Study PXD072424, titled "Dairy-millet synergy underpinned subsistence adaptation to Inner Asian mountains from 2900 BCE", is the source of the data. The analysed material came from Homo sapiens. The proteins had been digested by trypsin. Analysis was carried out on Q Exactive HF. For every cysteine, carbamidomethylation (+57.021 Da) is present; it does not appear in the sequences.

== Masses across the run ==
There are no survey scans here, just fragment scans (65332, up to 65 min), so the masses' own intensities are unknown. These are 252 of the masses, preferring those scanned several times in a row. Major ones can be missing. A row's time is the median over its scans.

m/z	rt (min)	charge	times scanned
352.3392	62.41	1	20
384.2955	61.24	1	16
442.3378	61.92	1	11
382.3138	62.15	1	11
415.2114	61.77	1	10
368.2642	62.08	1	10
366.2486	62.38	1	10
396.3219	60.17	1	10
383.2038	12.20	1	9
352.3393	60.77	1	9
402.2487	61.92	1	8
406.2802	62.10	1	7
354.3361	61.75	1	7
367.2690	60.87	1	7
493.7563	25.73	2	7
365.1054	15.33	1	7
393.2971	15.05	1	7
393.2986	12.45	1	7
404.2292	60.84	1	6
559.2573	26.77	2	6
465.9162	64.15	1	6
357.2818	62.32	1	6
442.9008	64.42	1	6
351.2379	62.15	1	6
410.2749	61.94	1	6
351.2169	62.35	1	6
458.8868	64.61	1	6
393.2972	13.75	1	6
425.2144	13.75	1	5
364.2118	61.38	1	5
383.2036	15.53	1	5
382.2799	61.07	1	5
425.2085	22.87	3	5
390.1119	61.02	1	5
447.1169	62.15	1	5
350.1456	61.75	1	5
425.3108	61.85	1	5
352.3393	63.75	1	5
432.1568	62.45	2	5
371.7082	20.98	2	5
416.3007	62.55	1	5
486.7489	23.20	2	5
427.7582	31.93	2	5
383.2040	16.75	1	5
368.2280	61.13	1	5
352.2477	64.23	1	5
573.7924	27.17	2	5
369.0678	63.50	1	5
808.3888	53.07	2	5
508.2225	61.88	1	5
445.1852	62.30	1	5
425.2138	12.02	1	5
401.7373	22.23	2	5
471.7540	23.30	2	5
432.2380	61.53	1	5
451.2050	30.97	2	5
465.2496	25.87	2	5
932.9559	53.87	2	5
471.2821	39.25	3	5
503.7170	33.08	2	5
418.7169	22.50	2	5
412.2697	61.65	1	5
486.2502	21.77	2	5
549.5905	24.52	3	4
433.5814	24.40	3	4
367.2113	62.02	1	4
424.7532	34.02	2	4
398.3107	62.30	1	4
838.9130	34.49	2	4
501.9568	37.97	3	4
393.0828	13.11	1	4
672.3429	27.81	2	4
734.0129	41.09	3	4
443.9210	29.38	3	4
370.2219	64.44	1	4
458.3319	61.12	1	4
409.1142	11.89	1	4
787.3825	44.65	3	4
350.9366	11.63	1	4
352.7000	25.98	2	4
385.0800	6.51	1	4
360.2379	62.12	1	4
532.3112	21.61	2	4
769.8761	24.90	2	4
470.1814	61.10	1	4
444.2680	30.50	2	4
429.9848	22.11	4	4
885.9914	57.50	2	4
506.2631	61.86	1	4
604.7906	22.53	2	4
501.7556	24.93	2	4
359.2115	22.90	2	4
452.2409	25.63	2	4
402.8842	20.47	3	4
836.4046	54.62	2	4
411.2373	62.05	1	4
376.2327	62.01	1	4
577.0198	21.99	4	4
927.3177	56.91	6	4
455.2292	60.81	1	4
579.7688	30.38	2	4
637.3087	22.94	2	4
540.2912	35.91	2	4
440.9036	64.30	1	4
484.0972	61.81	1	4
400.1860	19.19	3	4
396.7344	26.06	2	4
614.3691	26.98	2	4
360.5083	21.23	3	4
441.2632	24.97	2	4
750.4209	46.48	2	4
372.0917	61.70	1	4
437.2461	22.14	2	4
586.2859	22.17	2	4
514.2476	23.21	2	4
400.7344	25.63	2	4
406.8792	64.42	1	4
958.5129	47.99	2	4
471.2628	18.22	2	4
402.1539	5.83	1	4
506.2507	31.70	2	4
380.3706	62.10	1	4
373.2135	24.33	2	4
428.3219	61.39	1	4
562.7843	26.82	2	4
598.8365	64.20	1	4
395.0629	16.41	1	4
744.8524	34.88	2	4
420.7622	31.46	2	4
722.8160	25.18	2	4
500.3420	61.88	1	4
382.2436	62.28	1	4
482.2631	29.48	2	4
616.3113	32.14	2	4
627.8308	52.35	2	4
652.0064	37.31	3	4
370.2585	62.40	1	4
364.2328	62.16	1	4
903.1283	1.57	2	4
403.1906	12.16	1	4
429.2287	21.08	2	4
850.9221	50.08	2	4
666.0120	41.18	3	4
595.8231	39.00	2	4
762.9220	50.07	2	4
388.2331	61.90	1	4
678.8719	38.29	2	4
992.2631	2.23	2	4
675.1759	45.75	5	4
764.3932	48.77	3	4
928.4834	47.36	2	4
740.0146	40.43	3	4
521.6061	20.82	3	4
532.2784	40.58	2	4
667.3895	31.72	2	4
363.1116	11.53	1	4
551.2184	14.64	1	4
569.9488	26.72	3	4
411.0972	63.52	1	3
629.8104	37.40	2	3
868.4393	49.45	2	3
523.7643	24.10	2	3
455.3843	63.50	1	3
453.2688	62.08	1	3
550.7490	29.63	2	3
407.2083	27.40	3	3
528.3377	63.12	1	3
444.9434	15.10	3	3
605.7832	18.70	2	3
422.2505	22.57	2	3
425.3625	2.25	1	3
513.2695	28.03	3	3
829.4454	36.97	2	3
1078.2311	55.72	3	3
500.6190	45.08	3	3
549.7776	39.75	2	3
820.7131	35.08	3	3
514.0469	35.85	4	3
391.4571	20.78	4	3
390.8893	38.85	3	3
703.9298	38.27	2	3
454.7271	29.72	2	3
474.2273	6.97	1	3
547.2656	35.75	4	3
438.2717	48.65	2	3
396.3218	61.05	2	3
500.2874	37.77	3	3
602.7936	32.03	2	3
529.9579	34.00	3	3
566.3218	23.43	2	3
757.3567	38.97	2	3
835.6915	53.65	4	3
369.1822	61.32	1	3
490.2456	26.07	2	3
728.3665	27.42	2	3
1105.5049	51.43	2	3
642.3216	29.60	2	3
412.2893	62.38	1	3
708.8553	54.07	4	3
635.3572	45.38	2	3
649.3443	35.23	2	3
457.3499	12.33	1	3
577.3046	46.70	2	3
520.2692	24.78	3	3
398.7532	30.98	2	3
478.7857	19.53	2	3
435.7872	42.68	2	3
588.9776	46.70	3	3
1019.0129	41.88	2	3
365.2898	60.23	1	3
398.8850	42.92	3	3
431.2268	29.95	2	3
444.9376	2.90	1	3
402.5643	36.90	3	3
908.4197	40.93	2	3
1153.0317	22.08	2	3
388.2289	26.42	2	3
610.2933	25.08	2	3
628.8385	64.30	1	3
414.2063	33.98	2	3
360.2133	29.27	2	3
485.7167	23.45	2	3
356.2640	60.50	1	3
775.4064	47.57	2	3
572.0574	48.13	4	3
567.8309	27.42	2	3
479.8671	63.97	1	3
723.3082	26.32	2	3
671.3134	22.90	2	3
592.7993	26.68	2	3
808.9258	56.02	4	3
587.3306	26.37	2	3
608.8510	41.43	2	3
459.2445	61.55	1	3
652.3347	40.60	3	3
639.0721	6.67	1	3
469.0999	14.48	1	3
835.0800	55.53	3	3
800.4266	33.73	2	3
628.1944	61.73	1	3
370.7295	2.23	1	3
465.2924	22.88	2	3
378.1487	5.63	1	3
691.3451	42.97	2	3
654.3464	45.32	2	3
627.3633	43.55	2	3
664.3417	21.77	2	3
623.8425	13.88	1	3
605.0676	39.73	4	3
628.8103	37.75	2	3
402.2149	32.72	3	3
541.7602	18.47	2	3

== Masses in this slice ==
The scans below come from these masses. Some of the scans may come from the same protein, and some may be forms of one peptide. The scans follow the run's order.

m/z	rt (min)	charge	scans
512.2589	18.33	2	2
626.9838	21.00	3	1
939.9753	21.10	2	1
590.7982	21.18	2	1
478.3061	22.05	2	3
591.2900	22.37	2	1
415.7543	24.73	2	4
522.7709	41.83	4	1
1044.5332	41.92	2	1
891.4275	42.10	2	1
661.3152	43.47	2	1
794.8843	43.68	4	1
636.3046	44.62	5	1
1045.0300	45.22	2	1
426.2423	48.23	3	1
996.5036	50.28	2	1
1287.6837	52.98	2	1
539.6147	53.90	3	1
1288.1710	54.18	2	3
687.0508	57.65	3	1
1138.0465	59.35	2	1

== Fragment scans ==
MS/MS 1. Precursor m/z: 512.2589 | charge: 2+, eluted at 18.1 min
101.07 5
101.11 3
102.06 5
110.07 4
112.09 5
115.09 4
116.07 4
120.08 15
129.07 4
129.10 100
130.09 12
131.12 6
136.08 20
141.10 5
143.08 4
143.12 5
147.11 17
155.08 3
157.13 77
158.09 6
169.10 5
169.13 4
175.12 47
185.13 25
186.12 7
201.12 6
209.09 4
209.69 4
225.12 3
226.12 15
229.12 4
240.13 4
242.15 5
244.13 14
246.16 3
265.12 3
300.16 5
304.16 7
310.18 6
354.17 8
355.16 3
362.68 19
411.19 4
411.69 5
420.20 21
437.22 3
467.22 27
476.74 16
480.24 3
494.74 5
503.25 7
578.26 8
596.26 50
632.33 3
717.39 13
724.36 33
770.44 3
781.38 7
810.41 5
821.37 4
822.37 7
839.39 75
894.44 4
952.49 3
First choice: ALN[+0.9840]SVAYER
ID confidence: confident, 99%
Runners-up: -
Protein: Protachykinin-1 (TAC1, P20366)
Labelled peaks: a2 157.13; y7 839.39; y1 175.12; y6 724.36; y3 467.22; b2 185.13; y7(2+) 420.20; imm. Y 136.08; y6(2+) 362.68; y8(2+) 476.74; y6-NH3(2+) 354.17; prec-H2O(2+) 503.25; y2 304.16; int LN[+0.9840]-CO 201.12; y1-NH3 158.09; b3 300.16; y7-NH3(2+) 411.69; imm. E 102.06; imm. R-NH3 112.09; y7-H2O(2+) 411.19; int LN[+0.9840] 229.12; y7-H2O 821.37

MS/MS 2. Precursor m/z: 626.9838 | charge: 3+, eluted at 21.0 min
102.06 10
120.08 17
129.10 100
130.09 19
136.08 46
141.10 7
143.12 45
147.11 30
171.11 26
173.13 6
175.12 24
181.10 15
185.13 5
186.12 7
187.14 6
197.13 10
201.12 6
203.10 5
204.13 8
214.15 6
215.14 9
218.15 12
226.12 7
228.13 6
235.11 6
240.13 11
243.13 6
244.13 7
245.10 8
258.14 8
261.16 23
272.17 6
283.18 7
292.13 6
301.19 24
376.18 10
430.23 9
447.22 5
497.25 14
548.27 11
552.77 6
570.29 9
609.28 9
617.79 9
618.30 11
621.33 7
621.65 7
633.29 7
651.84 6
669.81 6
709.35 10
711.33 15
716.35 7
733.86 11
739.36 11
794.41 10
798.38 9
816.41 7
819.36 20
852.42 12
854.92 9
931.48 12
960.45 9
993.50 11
First choice: AVLEKTDEPGKYTADGGK
ID confidence: confident, 99%
Runners-up: -
Protein: Lipocalin-1 (LCN1, P31025)
Labelled peaks: y1-H2O 129.10; imm. Y 136.08; a2 143.12; y1 147.11; b2 171.11; y3 261.16; y1-NH3 130.09; y7 711.33; y10(2+) 497.25; y10 993.50; y6 548.27; y14(2+) 733.86; y4 376.18; imm. E 102.06; y16(2+) 854.92; y16(3+) 570.29; y15(2+) 798.38; y2 204.13; int PGK 283.18; y2-H2O 186.12; y3-NH3 244.13; y11-H2O(2+) 552.77; y13(2+) 669.81; y5 447.22

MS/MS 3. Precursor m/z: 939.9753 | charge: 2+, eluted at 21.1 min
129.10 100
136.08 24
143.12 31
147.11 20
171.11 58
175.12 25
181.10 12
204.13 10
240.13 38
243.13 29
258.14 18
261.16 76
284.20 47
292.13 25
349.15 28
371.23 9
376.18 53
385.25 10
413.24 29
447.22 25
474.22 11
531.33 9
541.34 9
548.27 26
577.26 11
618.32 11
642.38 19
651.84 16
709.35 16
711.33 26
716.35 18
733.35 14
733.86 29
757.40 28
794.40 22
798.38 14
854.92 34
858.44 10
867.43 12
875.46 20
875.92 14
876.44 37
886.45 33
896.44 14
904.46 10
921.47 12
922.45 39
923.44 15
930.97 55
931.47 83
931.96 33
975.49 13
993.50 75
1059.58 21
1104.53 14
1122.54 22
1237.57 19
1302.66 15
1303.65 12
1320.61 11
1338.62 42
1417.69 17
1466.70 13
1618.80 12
Same neutral mass as scan 2, in a different charge state and at about the same time. Recurring here: that scan's y4, y5, y6, y7, y10, y14(2+), y15(2+) and y16(2+).
First choice: AVLEKTDEPGKYTADGGK
ID confidence: confident, 99%
Runners-up: -
Protein: Lipocalin-1 (LCN1, P31025)
Labelled peaks: y1-H2O 129.10; prec-NH3(2+) 931.47; y3 261.16; y10 993.50; b2 171.11; prec-H2O(2+) 930.97; y4 376.18; b3 284.20; y13 1338.62; int EK-H2O 240.13; y16(2+) 854.92; b8 886.45; a2 143.12; y14(2+) 733.86; int LE 243.13; b4 413.24; b7 757.40; y6 548.27; y7 711.33; y5 447.22; imm. Y 136.08; y11 1122.54; y1 147.11; b6 642.38; y12 1237.57; int EK 258.14; y11-H2O 1104.53; y15(2+) 798.38; y9 896.44; y14 1466.70; y10-H2O 975.49; b15 1618.80; y13-H2O 1320.61; int EKTD 474.22; int PGKYTA 618.32; y2 204.13; y17(2+) 904.46; a4 385.25; b5 541.34

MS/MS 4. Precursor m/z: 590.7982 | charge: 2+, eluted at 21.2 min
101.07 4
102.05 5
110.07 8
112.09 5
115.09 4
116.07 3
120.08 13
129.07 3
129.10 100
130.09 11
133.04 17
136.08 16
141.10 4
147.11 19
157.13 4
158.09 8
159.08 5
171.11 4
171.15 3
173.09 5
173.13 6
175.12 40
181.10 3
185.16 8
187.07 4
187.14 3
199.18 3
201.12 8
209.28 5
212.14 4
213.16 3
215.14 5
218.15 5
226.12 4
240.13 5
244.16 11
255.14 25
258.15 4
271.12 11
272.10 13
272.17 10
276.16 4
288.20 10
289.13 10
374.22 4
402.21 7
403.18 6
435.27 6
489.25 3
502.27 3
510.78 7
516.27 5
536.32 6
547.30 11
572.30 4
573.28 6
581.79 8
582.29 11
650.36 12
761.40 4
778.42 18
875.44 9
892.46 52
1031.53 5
First choice: CKNQNTFLR
ID confidence: confident, 99%
Runners-up: -
Protein: Eosinophil cationic protein (RNASE3, P12724)
Labelled peaks: y7 892.46; y1 175.12; y6 778.42; a1 133.04; imm. F 120.08; b2-NH3 272.10; y5 650.36; prec-NH3(2+) 582.29; b2-H2O 271.12; b2 289.13; y2 288.20; y7-NH3 875.44; prec-H2O(2+) 581.79; y1-NH3 158.09; y8(2+) 510.78; y4 536.32; y3 435.27; b3 403.18; imm. R-NH3 112.09; imm. Q 101.07; y8-NH3(2+) 502.27

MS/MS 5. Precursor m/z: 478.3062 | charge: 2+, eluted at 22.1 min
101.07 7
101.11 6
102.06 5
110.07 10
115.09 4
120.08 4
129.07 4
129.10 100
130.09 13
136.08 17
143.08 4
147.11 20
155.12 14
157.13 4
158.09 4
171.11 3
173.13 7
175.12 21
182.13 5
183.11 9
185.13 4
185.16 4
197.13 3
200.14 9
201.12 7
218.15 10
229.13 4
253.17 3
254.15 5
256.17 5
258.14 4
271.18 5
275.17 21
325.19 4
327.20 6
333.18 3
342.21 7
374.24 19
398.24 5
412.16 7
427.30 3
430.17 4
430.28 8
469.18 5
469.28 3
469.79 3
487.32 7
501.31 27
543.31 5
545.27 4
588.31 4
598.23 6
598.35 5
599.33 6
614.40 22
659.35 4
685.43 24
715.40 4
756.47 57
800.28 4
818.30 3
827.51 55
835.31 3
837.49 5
First choice: KQVVAAALR
ID confidence: fairly confident, 85%
Runners-up: -
Protein: Cytosolic phospholipase A2 beta (PLA2G4B, P0C869)
Labelled peaks: y8 827.51; y5 501.31; y1 175.12; y4 430.28; y3-NH3 342.21; imm. Q 101.07; a1 101.11; int QVV 327.20; y2-NH3 271.18; int QVVA 398.24; int AAL 256.17; y1-NH3 158.09; prec-NH3(2+) 469.79

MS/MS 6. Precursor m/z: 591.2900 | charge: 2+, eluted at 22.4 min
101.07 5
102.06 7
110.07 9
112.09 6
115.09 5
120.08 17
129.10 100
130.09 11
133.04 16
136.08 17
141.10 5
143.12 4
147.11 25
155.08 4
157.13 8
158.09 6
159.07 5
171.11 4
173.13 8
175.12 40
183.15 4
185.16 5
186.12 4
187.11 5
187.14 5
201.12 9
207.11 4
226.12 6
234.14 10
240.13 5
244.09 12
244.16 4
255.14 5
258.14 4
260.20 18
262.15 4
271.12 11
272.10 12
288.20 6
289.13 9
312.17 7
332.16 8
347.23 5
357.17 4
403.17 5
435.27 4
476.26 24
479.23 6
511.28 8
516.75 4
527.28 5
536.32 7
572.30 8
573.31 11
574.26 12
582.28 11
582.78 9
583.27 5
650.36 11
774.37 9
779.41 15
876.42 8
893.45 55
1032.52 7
Relative to scan 4, this peptide measures about 0.98 Da heavier. Recurring here: that scan's b2, b3, y1, y2, y3, y4 and y5. Moved by the same mass, divided by the ion's charge: scan 4's y6 to 779.41, y7 to 893.45, y8(2+) to 511.28.
First choice: CKNQ[+0.9840]NTFLR
ID confidence: fairly confident, 90%
Runners-up: CKNQN[+0.9840]TFLR [doubtful, 10%]
Protein: Eosinophil cationic protein (RNASE3, P12724)
Labelled peaks, assuming the first: y7 893.45; y1 175.12; imm. F 120.08; a1 133.04; y6 779.41; b2-NH3 272.10; y5 650.36; prec-H2O(2+) 582.28; b2-H2O 271.12; b2 289.13; prec-NH3(2+) 582.78; y7-NH3 876.42; y8(2+) 511.28; y4 536.32; y1-NH3 158.09; imm. R-NH3 112.09; y2 288.20; b3 403.17; y3 435.27

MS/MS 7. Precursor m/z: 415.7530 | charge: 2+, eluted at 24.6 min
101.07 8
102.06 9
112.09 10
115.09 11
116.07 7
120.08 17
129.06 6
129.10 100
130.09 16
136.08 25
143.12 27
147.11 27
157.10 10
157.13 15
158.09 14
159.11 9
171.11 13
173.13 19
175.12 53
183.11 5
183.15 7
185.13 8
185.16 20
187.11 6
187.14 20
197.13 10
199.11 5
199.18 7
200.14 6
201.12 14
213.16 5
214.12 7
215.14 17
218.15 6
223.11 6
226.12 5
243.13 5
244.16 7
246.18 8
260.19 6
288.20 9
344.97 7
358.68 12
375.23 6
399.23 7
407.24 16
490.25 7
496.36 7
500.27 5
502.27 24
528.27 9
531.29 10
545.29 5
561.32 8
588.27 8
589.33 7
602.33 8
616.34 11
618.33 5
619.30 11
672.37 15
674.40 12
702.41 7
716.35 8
First choice: KEELLAK
ID confidence: doubtful, 30%
Runners-up: AGEISLLK [doubtful, 10%]; KQ[+0.9840]EALLK [doubtful, 5%]; KAEEILK [doubtful, 5%]
Labelled peaks, assuming the first: y1-H2O 129.10; y1 147.11; prec-NH3(2+) 407.24; y1-NH3 130.09; y2-NH3 201.12; imm. E 102.06; y6 702.41; y2 218.15; b4 500.27

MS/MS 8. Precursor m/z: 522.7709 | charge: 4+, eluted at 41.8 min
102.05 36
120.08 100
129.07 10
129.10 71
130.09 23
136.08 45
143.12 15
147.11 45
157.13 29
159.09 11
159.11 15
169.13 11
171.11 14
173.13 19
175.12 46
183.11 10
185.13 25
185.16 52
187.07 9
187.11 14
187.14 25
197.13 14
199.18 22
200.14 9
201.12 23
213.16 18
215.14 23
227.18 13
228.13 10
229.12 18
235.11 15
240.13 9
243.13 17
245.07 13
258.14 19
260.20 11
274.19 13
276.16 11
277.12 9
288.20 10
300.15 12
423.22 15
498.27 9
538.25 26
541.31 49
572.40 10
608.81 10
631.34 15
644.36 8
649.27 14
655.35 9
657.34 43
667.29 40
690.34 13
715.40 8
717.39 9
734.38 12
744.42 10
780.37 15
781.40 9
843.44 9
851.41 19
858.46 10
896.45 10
First choice: LVGRDPKNN[+0.9840]LEALEDFEK
ID confidence: tentative, 50%
Runners-up: LVGRDPKN[+0.9840]NLEALEDFEK [tentative, 45%]
Protein: Lipocalin-1 (LCN1, P31025)
Labelled peaks, assuming the first: imm. F 120.08; y1-H2O 129.10; a2 185.16; b5 541.31; y1 147.11; y5 667.29; imm. E 102.05; y4 538.25; y1-NH3 130.09; y7 851.41; y2-H2O 258.14; b2 213.16; y6 780.37; y3 423.22; y5-H2O 649.27; y2 276.16; b9(2+) 498.27

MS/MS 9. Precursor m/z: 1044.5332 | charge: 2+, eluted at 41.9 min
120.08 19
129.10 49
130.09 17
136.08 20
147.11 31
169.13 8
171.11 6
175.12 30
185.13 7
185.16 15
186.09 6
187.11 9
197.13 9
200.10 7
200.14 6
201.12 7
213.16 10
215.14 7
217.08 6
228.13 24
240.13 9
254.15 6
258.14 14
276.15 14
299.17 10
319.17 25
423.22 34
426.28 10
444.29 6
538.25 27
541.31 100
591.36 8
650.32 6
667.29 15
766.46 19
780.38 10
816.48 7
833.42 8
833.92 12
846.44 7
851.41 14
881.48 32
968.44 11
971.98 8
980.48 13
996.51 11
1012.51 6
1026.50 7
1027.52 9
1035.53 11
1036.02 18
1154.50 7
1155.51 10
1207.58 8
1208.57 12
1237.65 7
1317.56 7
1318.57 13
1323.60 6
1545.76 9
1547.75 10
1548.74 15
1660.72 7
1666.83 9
First choice: LVGRDPKN[+0.9840]NLEALEDFEK
ID confidence: confident, 98%
Runners-up: -
Protein: Lipocalin-1 (LCN1, P31025)
Labelled peaks: b5 541.31; y1-H2O 129.10; y3 423.22; b8 881.48; y1 147.11; y4 538.25; int NL 228.13; b7 766.46; imm. F 120.08; prec-NH3(2+) 1036.02; y1-NH3 130.09; y5 667.29; a2 185.16; y2-H2O 258.14; y2 276.15; y7 851.41; b15(2+) 13C 833.92; prec-H2O(2+) 1035.53; y6 780.38; y13 1547.75; b4 426.28; b2 213.16; b15(2+) 833.42; y10 1207.58; int AL 185.13; b11 1237.65; int NL-CO 200.14

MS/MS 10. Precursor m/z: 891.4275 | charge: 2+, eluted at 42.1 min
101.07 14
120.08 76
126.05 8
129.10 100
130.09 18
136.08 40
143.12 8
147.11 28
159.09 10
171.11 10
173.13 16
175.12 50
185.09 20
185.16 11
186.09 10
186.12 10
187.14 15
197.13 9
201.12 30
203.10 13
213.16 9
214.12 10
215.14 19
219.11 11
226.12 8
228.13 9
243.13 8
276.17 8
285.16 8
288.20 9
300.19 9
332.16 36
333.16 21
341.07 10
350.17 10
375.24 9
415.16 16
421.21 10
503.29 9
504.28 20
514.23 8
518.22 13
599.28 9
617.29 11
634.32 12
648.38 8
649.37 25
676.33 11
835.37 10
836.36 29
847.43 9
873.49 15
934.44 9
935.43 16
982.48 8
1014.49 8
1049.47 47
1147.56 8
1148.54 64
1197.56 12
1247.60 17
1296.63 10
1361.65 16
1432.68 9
First choice: TTFANVVNVCGN[+0.9840]Q[+0.9840]SIR
ID confidence: confident, 98%
Runners-up: -
Protein: Eosinophil cationic protein (RNASE3, P12724)
Labelled peaks: imm. F 120.08; y10 1148.54; y1 175.12; y9 1049.47; b3-H2O 332.16; int SI 201.12; y7 836.36; int FAN 333.16; b2-H2O 185.09; y4 504.28; y11 1247.60; y8 935.43; int SI-CO 173.13; y12 1361.65; b2 203.10; b5-NH3 518.22; b6 634.32; y6 676.33; int FA 219.11; b6-NH3 617.29; b3 350.17; int NV 214.12; int AN 186.09; b4 421.21; int NV-CO 186.12; y13 1432.68; y2 288.20; b8 847.43; int ANV 285.16

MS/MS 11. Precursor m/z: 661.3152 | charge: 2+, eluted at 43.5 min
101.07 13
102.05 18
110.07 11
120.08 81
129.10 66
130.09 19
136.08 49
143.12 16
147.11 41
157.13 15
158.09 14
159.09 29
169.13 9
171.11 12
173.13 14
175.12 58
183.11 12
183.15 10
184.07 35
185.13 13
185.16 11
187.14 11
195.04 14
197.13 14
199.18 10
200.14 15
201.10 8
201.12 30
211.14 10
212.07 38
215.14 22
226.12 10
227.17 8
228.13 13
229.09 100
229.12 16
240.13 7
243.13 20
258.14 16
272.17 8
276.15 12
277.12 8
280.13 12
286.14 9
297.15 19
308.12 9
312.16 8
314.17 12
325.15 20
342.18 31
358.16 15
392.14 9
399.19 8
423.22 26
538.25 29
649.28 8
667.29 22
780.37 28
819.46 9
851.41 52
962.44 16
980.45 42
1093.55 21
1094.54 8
Against scan 9, this peptide measures about 766.44 Da lighter. Shared peaks include that scan's y1, y2, y3, y4, y5, y6 and y7.
First choice: NNLEALEDFEK
ID confidence: confident, 99%
Runners-up: -
Protein: Lipocalin-1 (LCN1, P31025) (or a close relative)
Labelled peaks: b2 229.09; imm. F 120.08; y1-H2O 129.10; y7 851.41; y8 980.45; y1 147.11; b2-NH3 212.07; b3 342.18; y4 538.25; y6 780.37; y3 423.22; y5 667.29; int LE-CO 215.14; b3-NH3 325.15; int LE 243.13; y1-NH3 130.09; imm. E 102.05; y2-H2O 258.14; y8-H2O 962.44; int LED 358.16; int AL-CO 157.13; int NL-CO 200.14; int AL 185.13; int NL 228.13; y2 276.15; int LEA 314.17; int EDF 392.14; a2 201.10; y5-H2O 649.28; int FE 277.12

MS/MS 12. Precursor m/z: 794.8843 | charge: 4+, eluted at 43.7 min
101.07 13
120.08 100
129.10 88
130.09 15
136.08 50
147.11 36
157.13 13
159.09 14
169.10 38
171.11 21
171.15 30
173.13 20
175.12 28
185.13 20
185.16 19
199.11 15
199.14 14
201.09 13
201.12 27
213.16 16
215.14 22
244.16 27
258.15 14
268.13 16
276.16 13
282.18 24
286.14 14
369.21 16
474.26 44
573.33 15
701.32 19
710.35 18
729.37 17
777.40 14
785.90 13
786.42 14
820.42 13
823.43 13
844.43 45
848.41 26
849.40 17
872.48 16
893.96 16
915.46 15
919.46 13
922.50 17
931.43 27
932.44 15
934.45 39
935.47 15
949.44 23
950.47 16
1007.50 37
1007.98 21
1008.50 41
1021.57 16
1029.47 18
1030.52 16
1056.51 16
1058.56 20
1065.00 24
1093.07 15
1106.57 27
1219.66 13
First choice: LYHSEAFTVNFGDTEEAKKQ[+0.9840]INDYVEK
ID confidence: doubtful, 15%
Runners-up: LYHSEAFTVNFGDTEEAKKQIN[+0.9840]DYVEK [doubtful, 15%]; LYHSEAFTVN[+0.9840]FGDTEEAKKQINDYVEK [doubtful, 15%]; LYHSEAFTVNFGDTEEAKKQINDYVEK as its M+1 isotope [doubtful, 10%]
Protein: Alpha-1-antitrypsin (SERPINA1, P01009), if the peptide is right
Labelled peaks, assuming the first: imm. F 120.08; y1-H2O 129.10; imm. Y 136.08; y16(2+) 934.45; y1 147.11; b8-H2O 931.43; b7 848.41; y18(2+) 1065.00; b8 949.44; y17(2+) 1007.98; b6 701.32; y18(3+) 710.35; b9-H2O 1030.52; y18-NH3(2+) 1056.51; y1-NH3 130.09; y2-H2O 258.15; y2 276.16

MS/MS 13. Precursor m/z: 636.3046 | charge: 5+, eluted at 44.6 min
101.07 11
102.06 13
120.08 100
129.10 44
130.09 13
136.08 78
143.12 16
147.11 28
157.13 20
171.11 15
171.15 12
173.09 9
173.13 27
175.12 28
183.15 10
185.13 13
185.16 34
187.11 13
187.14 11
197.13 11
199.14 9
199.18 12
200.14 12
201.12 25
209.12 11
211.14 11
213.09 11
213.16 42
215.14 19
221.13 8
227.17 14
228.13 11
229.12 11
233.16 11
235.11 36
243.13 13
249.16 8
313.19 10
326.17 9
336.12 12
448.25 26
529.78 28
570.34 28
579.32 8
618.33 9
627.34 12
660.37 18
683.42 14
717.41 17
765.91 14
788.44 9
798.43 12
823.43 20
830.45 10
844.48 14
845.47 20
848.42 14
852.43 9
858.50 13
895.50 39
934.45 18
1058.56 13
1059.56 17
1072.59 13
First choice: none found

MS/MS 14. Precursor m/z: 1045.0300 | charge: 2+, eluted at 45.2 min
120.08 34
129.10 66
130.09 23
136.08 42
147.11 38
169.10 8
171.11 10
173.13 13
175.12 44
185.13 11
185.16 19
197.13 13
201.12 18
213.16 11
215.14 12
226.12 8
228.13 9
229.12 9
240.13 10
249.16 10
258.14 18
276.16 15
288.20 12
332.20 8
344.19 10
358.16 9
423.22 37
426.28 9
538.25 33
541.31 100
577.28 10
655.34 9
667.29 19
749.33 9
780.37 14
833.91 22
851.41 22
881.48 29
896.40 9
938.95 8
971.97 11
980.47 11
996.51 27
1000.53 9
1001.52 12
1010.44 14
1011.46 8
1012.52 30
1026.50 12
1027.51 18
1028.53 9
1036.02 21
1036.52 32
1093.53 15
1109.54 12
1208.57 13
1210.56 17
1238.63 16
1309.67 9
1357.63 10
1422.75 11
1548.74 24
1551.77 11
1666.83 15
Compared with scan 9, the neutral mass is about 0.99 Da heavier. Recurring here: scan 9's b8, y1, y2, y3, y4, y5, y6 and y7. Moved by the same mass, divided by the ion's charge: scan 9's b11 to 1238.63, b15(2+) to 833.91, y10 to 1208.57, y13 to 1548.74.
First choice: LVGRDPKN[+0.9840]N[+0.9840]LEALEDFEK
ID confidence: confident, 98%
Runners-up: -
Protein: Lipocalin-1 (LCN1, P31025)
Labelled peaks: b5 541.31; y1-H2O 129.10; y1 147.11; y3 423.22; imm. F 120.08; y4 538.25; prec-NH3(2+) 1036.52; b8 881.48; b9 996.51; y13 1548.74; y1-NH3 130.09; b15(2+) 833.91; y7 851.41; prec-H2O(2+) 1036.02; y5 667.29; a2 185.16; int N[+0.9840]L-CO 201.12; y2-H2O 258.14; b11 1238.63; b15 1666.83; y9 1093.53; y2 276.16; y6 780.37; y10 1208.57; y8 980.47; b13 1422.75; b17(2+) 971.97; b2 213.16; int AL 185.13; b4 426.28; int N[+0.9840]L 229.12; b12 1309.67; b12(2+) 655.34; int N[+0.9840]LE 358.16; y16(2+) 938.95

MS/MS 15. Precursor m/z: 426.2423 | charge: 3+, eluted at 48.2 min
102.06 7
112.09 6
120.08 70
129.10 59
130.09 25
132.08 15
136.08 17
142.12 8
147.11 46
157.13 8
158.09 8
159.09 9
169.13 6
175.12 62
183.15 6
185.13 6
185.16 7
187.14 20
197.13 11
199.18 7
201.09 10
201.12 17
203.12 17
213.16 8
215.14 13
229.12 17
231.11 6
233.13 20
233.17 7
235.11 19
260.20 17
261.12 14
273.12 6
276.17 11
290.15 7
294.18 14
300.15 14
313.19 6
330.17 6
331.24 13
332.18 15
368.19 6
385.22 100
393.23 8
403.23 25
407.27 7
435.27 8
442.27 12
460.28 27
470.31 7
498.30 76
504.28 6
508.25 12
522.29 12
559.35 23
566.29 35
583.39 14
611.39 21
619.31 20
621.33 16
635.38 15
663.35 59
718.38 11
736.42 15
First choice: IKFDDVVQ[+0.9840]AIK
ID confidence: confident, 99%
Runners-up: -
Protein: 1-phosphatidylinositol 4,5-bisphosphate phosphodiesterase gamma-2 (PLCG2, P16885)
Labelled peaks: imm. F 120.08; y1-H2O 129.10; y1 147.11; y4 460.28; y1-NH3 130.09; y5 559.35; b5 619.31; y2 260.20; int VQ[+0.9840]A 300.15; y3 331.24; y4-H2O 442.27; b6 718.38; b4 504.28

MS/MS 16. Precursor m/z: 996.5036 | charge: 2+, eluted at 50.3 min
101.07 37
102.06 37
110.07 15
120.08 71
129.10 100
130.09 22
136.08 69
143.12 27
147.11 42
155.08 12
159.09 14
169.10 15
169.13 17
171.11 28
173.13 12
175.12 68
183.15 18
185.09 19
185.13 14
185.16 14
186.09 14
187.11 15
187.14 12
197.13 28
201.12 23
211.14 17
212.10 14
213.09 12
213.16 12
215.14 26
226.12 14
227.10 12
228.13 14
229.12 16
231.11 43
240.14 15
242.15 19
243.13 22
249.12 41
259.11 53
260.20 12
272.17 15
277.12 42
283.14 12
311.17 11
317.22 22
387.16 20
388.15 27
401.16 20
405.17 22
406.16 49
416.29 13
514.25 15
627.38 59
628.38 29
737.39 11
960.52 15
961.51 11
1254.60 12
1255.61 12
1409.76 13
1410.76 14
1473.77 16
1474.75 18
First choice: EFQ[+0.9840]LPSSQ[+0.9840]ISM[+15.9949]VPNVGLK
ID confidence: fairly confident, 95%
Runners-up: -
Protein: Bactericidal permeability-increasing protein (BPI, P17213)
Labelled peaks: y1-H2O 129.10; imm. F 120.08; y6 627.38; b2-H2O 259.11; b3 406.16; y1 147.11; b2 277.12; a2 249.12; a1 102.06; b3-H2O 388.15; y1-NH3 130.09; y3 317.22; int PSSQ[+0.9840] 401.16; y14 1473.77; y9 960.52; int PSSQ[+0.9840]I 514.25; y14-CH4SO 13C 1410.76; y14-CH4SO 1409.76; y4 416.29; y2 260.20; y14(2+) 737.39; int VPN 311.17

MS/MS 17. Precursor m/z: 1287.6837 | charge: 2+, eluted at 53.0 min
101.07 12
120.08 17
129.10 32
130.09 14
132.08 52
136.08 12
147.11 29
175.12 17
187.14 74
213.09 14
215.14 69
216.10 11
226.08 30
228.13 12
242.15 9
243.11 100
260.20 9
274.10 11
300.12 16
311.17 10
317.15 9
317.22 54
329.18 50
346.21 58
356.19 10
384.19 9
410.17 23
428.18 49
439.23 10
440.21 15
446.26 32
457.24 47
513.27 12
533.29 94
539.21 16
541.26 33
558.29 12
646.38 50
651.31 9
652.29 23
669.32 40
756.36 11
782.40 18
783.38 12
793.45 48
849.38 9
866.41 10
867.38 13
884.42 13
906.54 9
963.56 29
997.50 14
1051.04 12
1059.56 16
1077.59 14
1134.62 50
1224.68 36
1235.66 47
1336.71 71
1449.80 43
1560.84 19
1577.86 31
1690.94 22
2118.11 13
First choice: TLNQPDSQLQLTTGNGLFLSEGLK
ID confidence: fairly confident, 90%
Runners-up: -
Protein: Alpha-1-antitrypsin (SERPINA1, P01009)
Labelled peaks: int NQ 243.11; y5 533.29; a2 187.14; y13 1336.71; b2 215.14; y3 317.22; y6 646.38; b3 329.18; y11 1134.62; int QPDS 428.18; y7 793.45; b4 457.24; y12 1235.66; y14 1449.80; b6 669.32; int PDSQL 541.26; y1-H2O 129.10; y4 446.26; y15 1577.86; y9 963.56; y1 147.11; b6-NH3 652.29; y16 1690.94; y15-NH3 1560.84; imm. F 120.08; int PDS 300.12; y20(2+) 1059.56; b4-NH3 440.21; y10 1077.59; y1-NH3 130.09; int PD 213.09; b9 997.50; b8 884.42; b8-NH3 867.38; y20 2118.11; imm. Q 101.07; int LN 228.13; y20-NH3(2+) 1051.04; b7 756.36; int SQ 216.10; int SEG 274.10; int LNQ 356.19; b3-H2O 311.17; b8-H2O 866.41; b4-H2O 439.23; b6-H2O 651.31; int QL 242.15; y8 906.54; y2 260.20

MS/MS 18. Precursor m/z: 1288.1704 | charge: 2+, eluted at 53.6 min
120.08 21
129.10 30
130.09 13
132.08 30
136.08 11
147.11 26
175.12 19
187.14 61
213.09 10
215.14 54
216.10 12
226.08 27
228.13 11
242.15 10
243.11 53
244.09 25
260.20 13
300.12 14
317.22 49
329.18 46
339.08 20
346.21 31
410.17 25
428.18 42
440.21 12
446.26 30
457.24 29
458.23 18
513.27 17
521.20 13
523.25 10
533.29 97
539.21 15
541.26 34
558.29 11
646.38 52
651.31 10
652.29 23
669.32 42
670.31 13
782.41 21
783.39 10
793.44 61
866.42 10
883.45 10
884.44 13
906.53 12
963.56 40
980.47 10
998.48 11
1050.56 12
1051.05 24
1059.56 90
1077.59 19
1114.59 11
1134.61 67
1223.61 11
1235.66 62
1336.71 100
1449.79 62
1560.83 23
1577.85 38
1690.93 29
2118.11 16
First choice: TLNQPDSQLQLTTGNGLFLSEGLK as its M+1 isotope
ID confidence: tentative, 60%
Runners-up: TLNQ[+0.9840]PDSQLQLTTGNGLFLSEGLK [doubtful, 25%]
Protein: Alpha-1-antitrypsin (SERPINA1, P01009)
Labelled peaks, assuming the first: y13 1336.71; y5 533.29; y20(2+) 1059.56; y11 1134.61; y12 1235.66; y14 1449.79; a2 187.14; y7 793.44; b2 215.14; int NQ 243.11; y6 646.38; y3 317.22; b3 329.18; int QPDS 428.18; b6 669.32; y15 1577.85; int PDSQL 541.26; y4 446.26; y1-H2O 129.10; b4 457.24; y16 1690.93; y1 147.11; y20-NH3(2+) 1051.05; b6-NH3 652.29; y15-NH3 1560.83; imm. F 120.08; y10 1077.59; y20 2118.11; int PDS 300.12; y2 260.20; y1-NH3 130.09; y20-H2O(2+) 1050.56; y8 906.53; b4-NH3 440.21; int SQ 216.10; int LN 228.13; y21-H2O(2+) 1114.59; int QL 242.15; int PD 213.09; b9-NH3 980.47; b6-H2O 651.31

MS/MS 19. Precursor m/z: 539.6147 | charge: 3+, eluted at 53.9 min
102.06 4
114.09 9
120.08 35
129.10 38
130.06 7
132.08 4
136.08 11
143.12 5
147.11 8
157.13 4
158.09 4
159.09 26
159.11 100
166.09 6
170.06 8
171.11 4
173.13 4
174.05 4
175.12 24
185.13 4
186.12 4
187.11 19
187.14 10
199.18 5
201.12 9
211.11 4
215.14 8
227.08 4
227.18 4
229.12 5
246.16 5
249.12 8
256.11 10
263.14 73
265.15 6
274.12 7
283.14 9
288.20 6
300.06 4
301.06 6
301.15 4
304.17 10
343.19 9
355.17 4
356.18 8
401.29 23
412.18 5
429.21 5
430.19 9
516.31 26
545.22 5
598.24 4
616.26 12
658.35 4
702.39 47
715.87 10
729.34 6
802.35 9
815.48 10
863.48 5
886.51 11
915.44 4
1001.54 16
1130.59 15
First choice: SVN[+0.9840]GKEDAIWN[+0.9840]LLR
ID confidence: fairly confident, 90%
Runners-up: -
Protein: Lactotransferrin (LTF, P02788)
Labelled peaks: a2 159.11; y5 702.39; y4 516.31; imm. W 159.09; y1 175.12; y3 401.29; b2 187.11; y8 1001.54; y9 1130.59; y7 886.51; y12(2+) 715.87; y6 815.48; y5-NH3(2+) 343.19; int N[+0.9840]L-CO 201.12; int N[+0.9840]GKE 430.19; b8 802.35; y2 288.20; int N[+0.9840]L 229.12; int LL-CO 199.18; int GK 186.12; int LL 227.18; imm. E 102.06; y11(2+) 658.35; int AI 185.13; int AI-CO 157.13; y1-NH3 158.09; int N[+0.9840]GK 301.15; b9 915.44

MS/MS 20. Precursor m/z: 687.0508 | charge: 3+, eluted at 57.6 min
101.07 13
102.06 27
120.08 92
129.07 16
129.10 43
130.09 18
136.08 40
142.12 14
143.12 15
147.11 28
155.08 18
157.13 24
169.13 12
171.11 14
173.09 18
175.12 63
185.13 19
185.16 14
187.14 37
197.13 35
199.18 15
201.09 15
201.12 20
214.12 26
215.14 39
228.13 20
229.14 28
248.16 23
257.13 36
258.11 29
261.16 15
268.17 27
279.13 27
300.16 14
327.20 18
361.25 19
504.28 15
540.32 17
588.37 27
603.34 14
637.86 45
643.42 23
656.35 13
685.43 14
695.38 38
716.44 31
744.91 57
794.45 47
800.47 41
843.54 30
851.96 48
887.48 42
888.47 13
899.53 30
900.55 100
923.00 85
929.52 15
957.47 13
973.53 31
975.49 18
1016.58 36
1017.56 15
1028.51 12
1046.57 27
First choice: no confident match

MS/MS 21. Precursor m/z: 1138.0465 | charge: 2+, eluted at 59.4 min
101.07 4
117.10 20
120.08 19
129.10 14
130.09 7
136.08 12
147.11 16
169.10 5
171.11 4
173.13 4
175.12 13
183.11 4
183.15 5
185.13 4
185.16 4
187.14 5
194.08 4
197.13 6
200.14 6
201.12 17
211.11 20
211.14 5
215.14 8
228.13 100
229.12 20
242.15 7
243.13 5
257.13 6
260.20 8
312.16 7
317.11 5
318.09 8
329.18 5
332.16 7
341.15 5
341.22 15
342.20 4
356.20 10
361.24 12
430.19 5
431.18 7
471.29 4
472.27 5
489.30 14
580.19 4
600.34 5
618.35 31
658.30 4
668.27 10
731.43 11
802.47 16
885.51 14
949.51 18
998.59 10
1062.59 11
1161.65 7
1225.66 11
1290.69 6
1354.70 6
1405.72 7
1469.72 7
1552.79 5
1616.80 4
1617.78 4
First choice: VQLSN[+0.9840]DFDEYIM[+15.9949]AIEQTIK as its M+1 isotope
ID confidence: fairly confident, 90%
Runners-up: -
Protein: Complement C3 (C3, P01024)
Labelled peaks: b2 228.13; y5 618.35; b2-NH3 211.11; imm. F 120.08; y8 949.51; int LS 201.12; y1 147.11; y7 802.47; b3 341.22; y1-H2O 129.10; y4 489.30; y8-CH4SO 885.51; y3 361.24; imm. Y 136.08; y6 731.43; y9 1062.59; y10 1225.66; y9-CH4SO 998.59; y2 260.20; int SN[+0.9840]D 318.09; int TI 215.14; int LSN[+0.9840]D 431.18; y12 1469.72; y10-CH4SO 1161.65; y1-NH3 130.09; y12-CH4SO 1405.72; int QL 242.15; int TI-H2O 197.13; y11-CH4SO 1290.69; y11 1354.70; a2 200.14; y5-H2O 600.34; y13-CH4SO 1552.79; y4-NH3 472.27; int TI-CO 187.14; int IE 243.13; int QLS 329.18; b6 658.30; y13 1616.80; imm. Q 101.07; int LS-H2O 183.11; y4-H2O 471.29; int LS-CO 173.13; int AI 185.13

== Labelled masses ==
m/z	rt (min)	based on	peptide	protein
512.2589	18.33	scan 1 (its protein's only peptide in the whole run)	ALN[+0.9840]SVAYER	TAC1 (rests on one peptide)
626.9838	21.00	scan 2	AVLEKTDEPGKYTADGGK	LCN1
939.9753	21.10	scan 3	AVLEKTDEPGKYTADGGK	LCN1
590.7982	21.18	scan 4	CKNQNTFLR	RNASE3
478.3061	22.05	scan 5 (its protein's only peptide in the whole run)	KQVVAAALR	PLA2G4B (rests on one peptide)
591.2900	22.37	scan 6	CKNQ[+0.9840]NTFLR (site uncertain)	RNASE3
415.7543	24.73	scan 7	KEELLAK (only a guess)	-
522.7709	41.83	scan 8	LVGRDPKNN[+0.9840]LEALEDFEK (site uncertain)	LCN1
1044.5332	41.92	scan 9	LVGRDPKN[+0.9840]NLEALEDFEK	LCN1
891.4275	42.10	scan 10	TTFANVVNVCGN[+0.9840]Q[+0.9840]SIR	RNASE3
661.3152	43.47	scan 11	NNLEALEDFEK	LCN1 (or a close relative)
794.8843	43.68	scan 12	LYHSEAFTVNFGDTEEAKKQ[+0.9840]INDYVEK (only a guess)	SERPINA1, if the peptide is right
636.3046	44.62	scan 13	unknown	-
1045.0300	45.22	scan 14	LVGRDPKN[+0.9840]N[+0.9840]LEALEDFEK	LCN1
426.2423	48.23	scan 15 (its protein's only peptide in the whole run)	IKFDDVVQ[+0.9840]AIK	PLCG2 (rests on one peptide)
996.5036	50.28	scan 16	EFQ[+0.9840]LPSSQ[+0.9840]ISM[+15.9949]VPNVGLK	BPI
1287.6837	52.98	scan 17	TLNQPDSQLQLTTGNGLFLSEGLK	SERPINA1
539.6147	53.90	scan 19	SVN[+0.9840]GKEDAIWN[+0.9840]LLR	LTF
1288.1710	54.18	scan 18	TLNQPDSQLQLTTGNGLFLSEGLK as its M+1 isotope (uncertain)	SERPINA1
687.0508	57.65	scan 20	unknown	-
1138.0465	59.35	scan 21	VQLSN[+0.9840]DFDEYIM[+15.9949]AIEQTIK as its M+1 isotope	C3

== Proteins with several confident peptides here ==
- Scans 2, 3, 8, 9, 11 and 14: 3 peptides of Lipocalin-1 (LCN1, P31025). These scans cover residues 84-101 and 133-150 of its 176 residues. 1 of the peptides could also come from a close relative.
- Scans 4, 6 and 10: 2 peptides of Eosinophil cationic protein (RNASE3, P12724). These scans cover residues 64-88 of its 160 residues.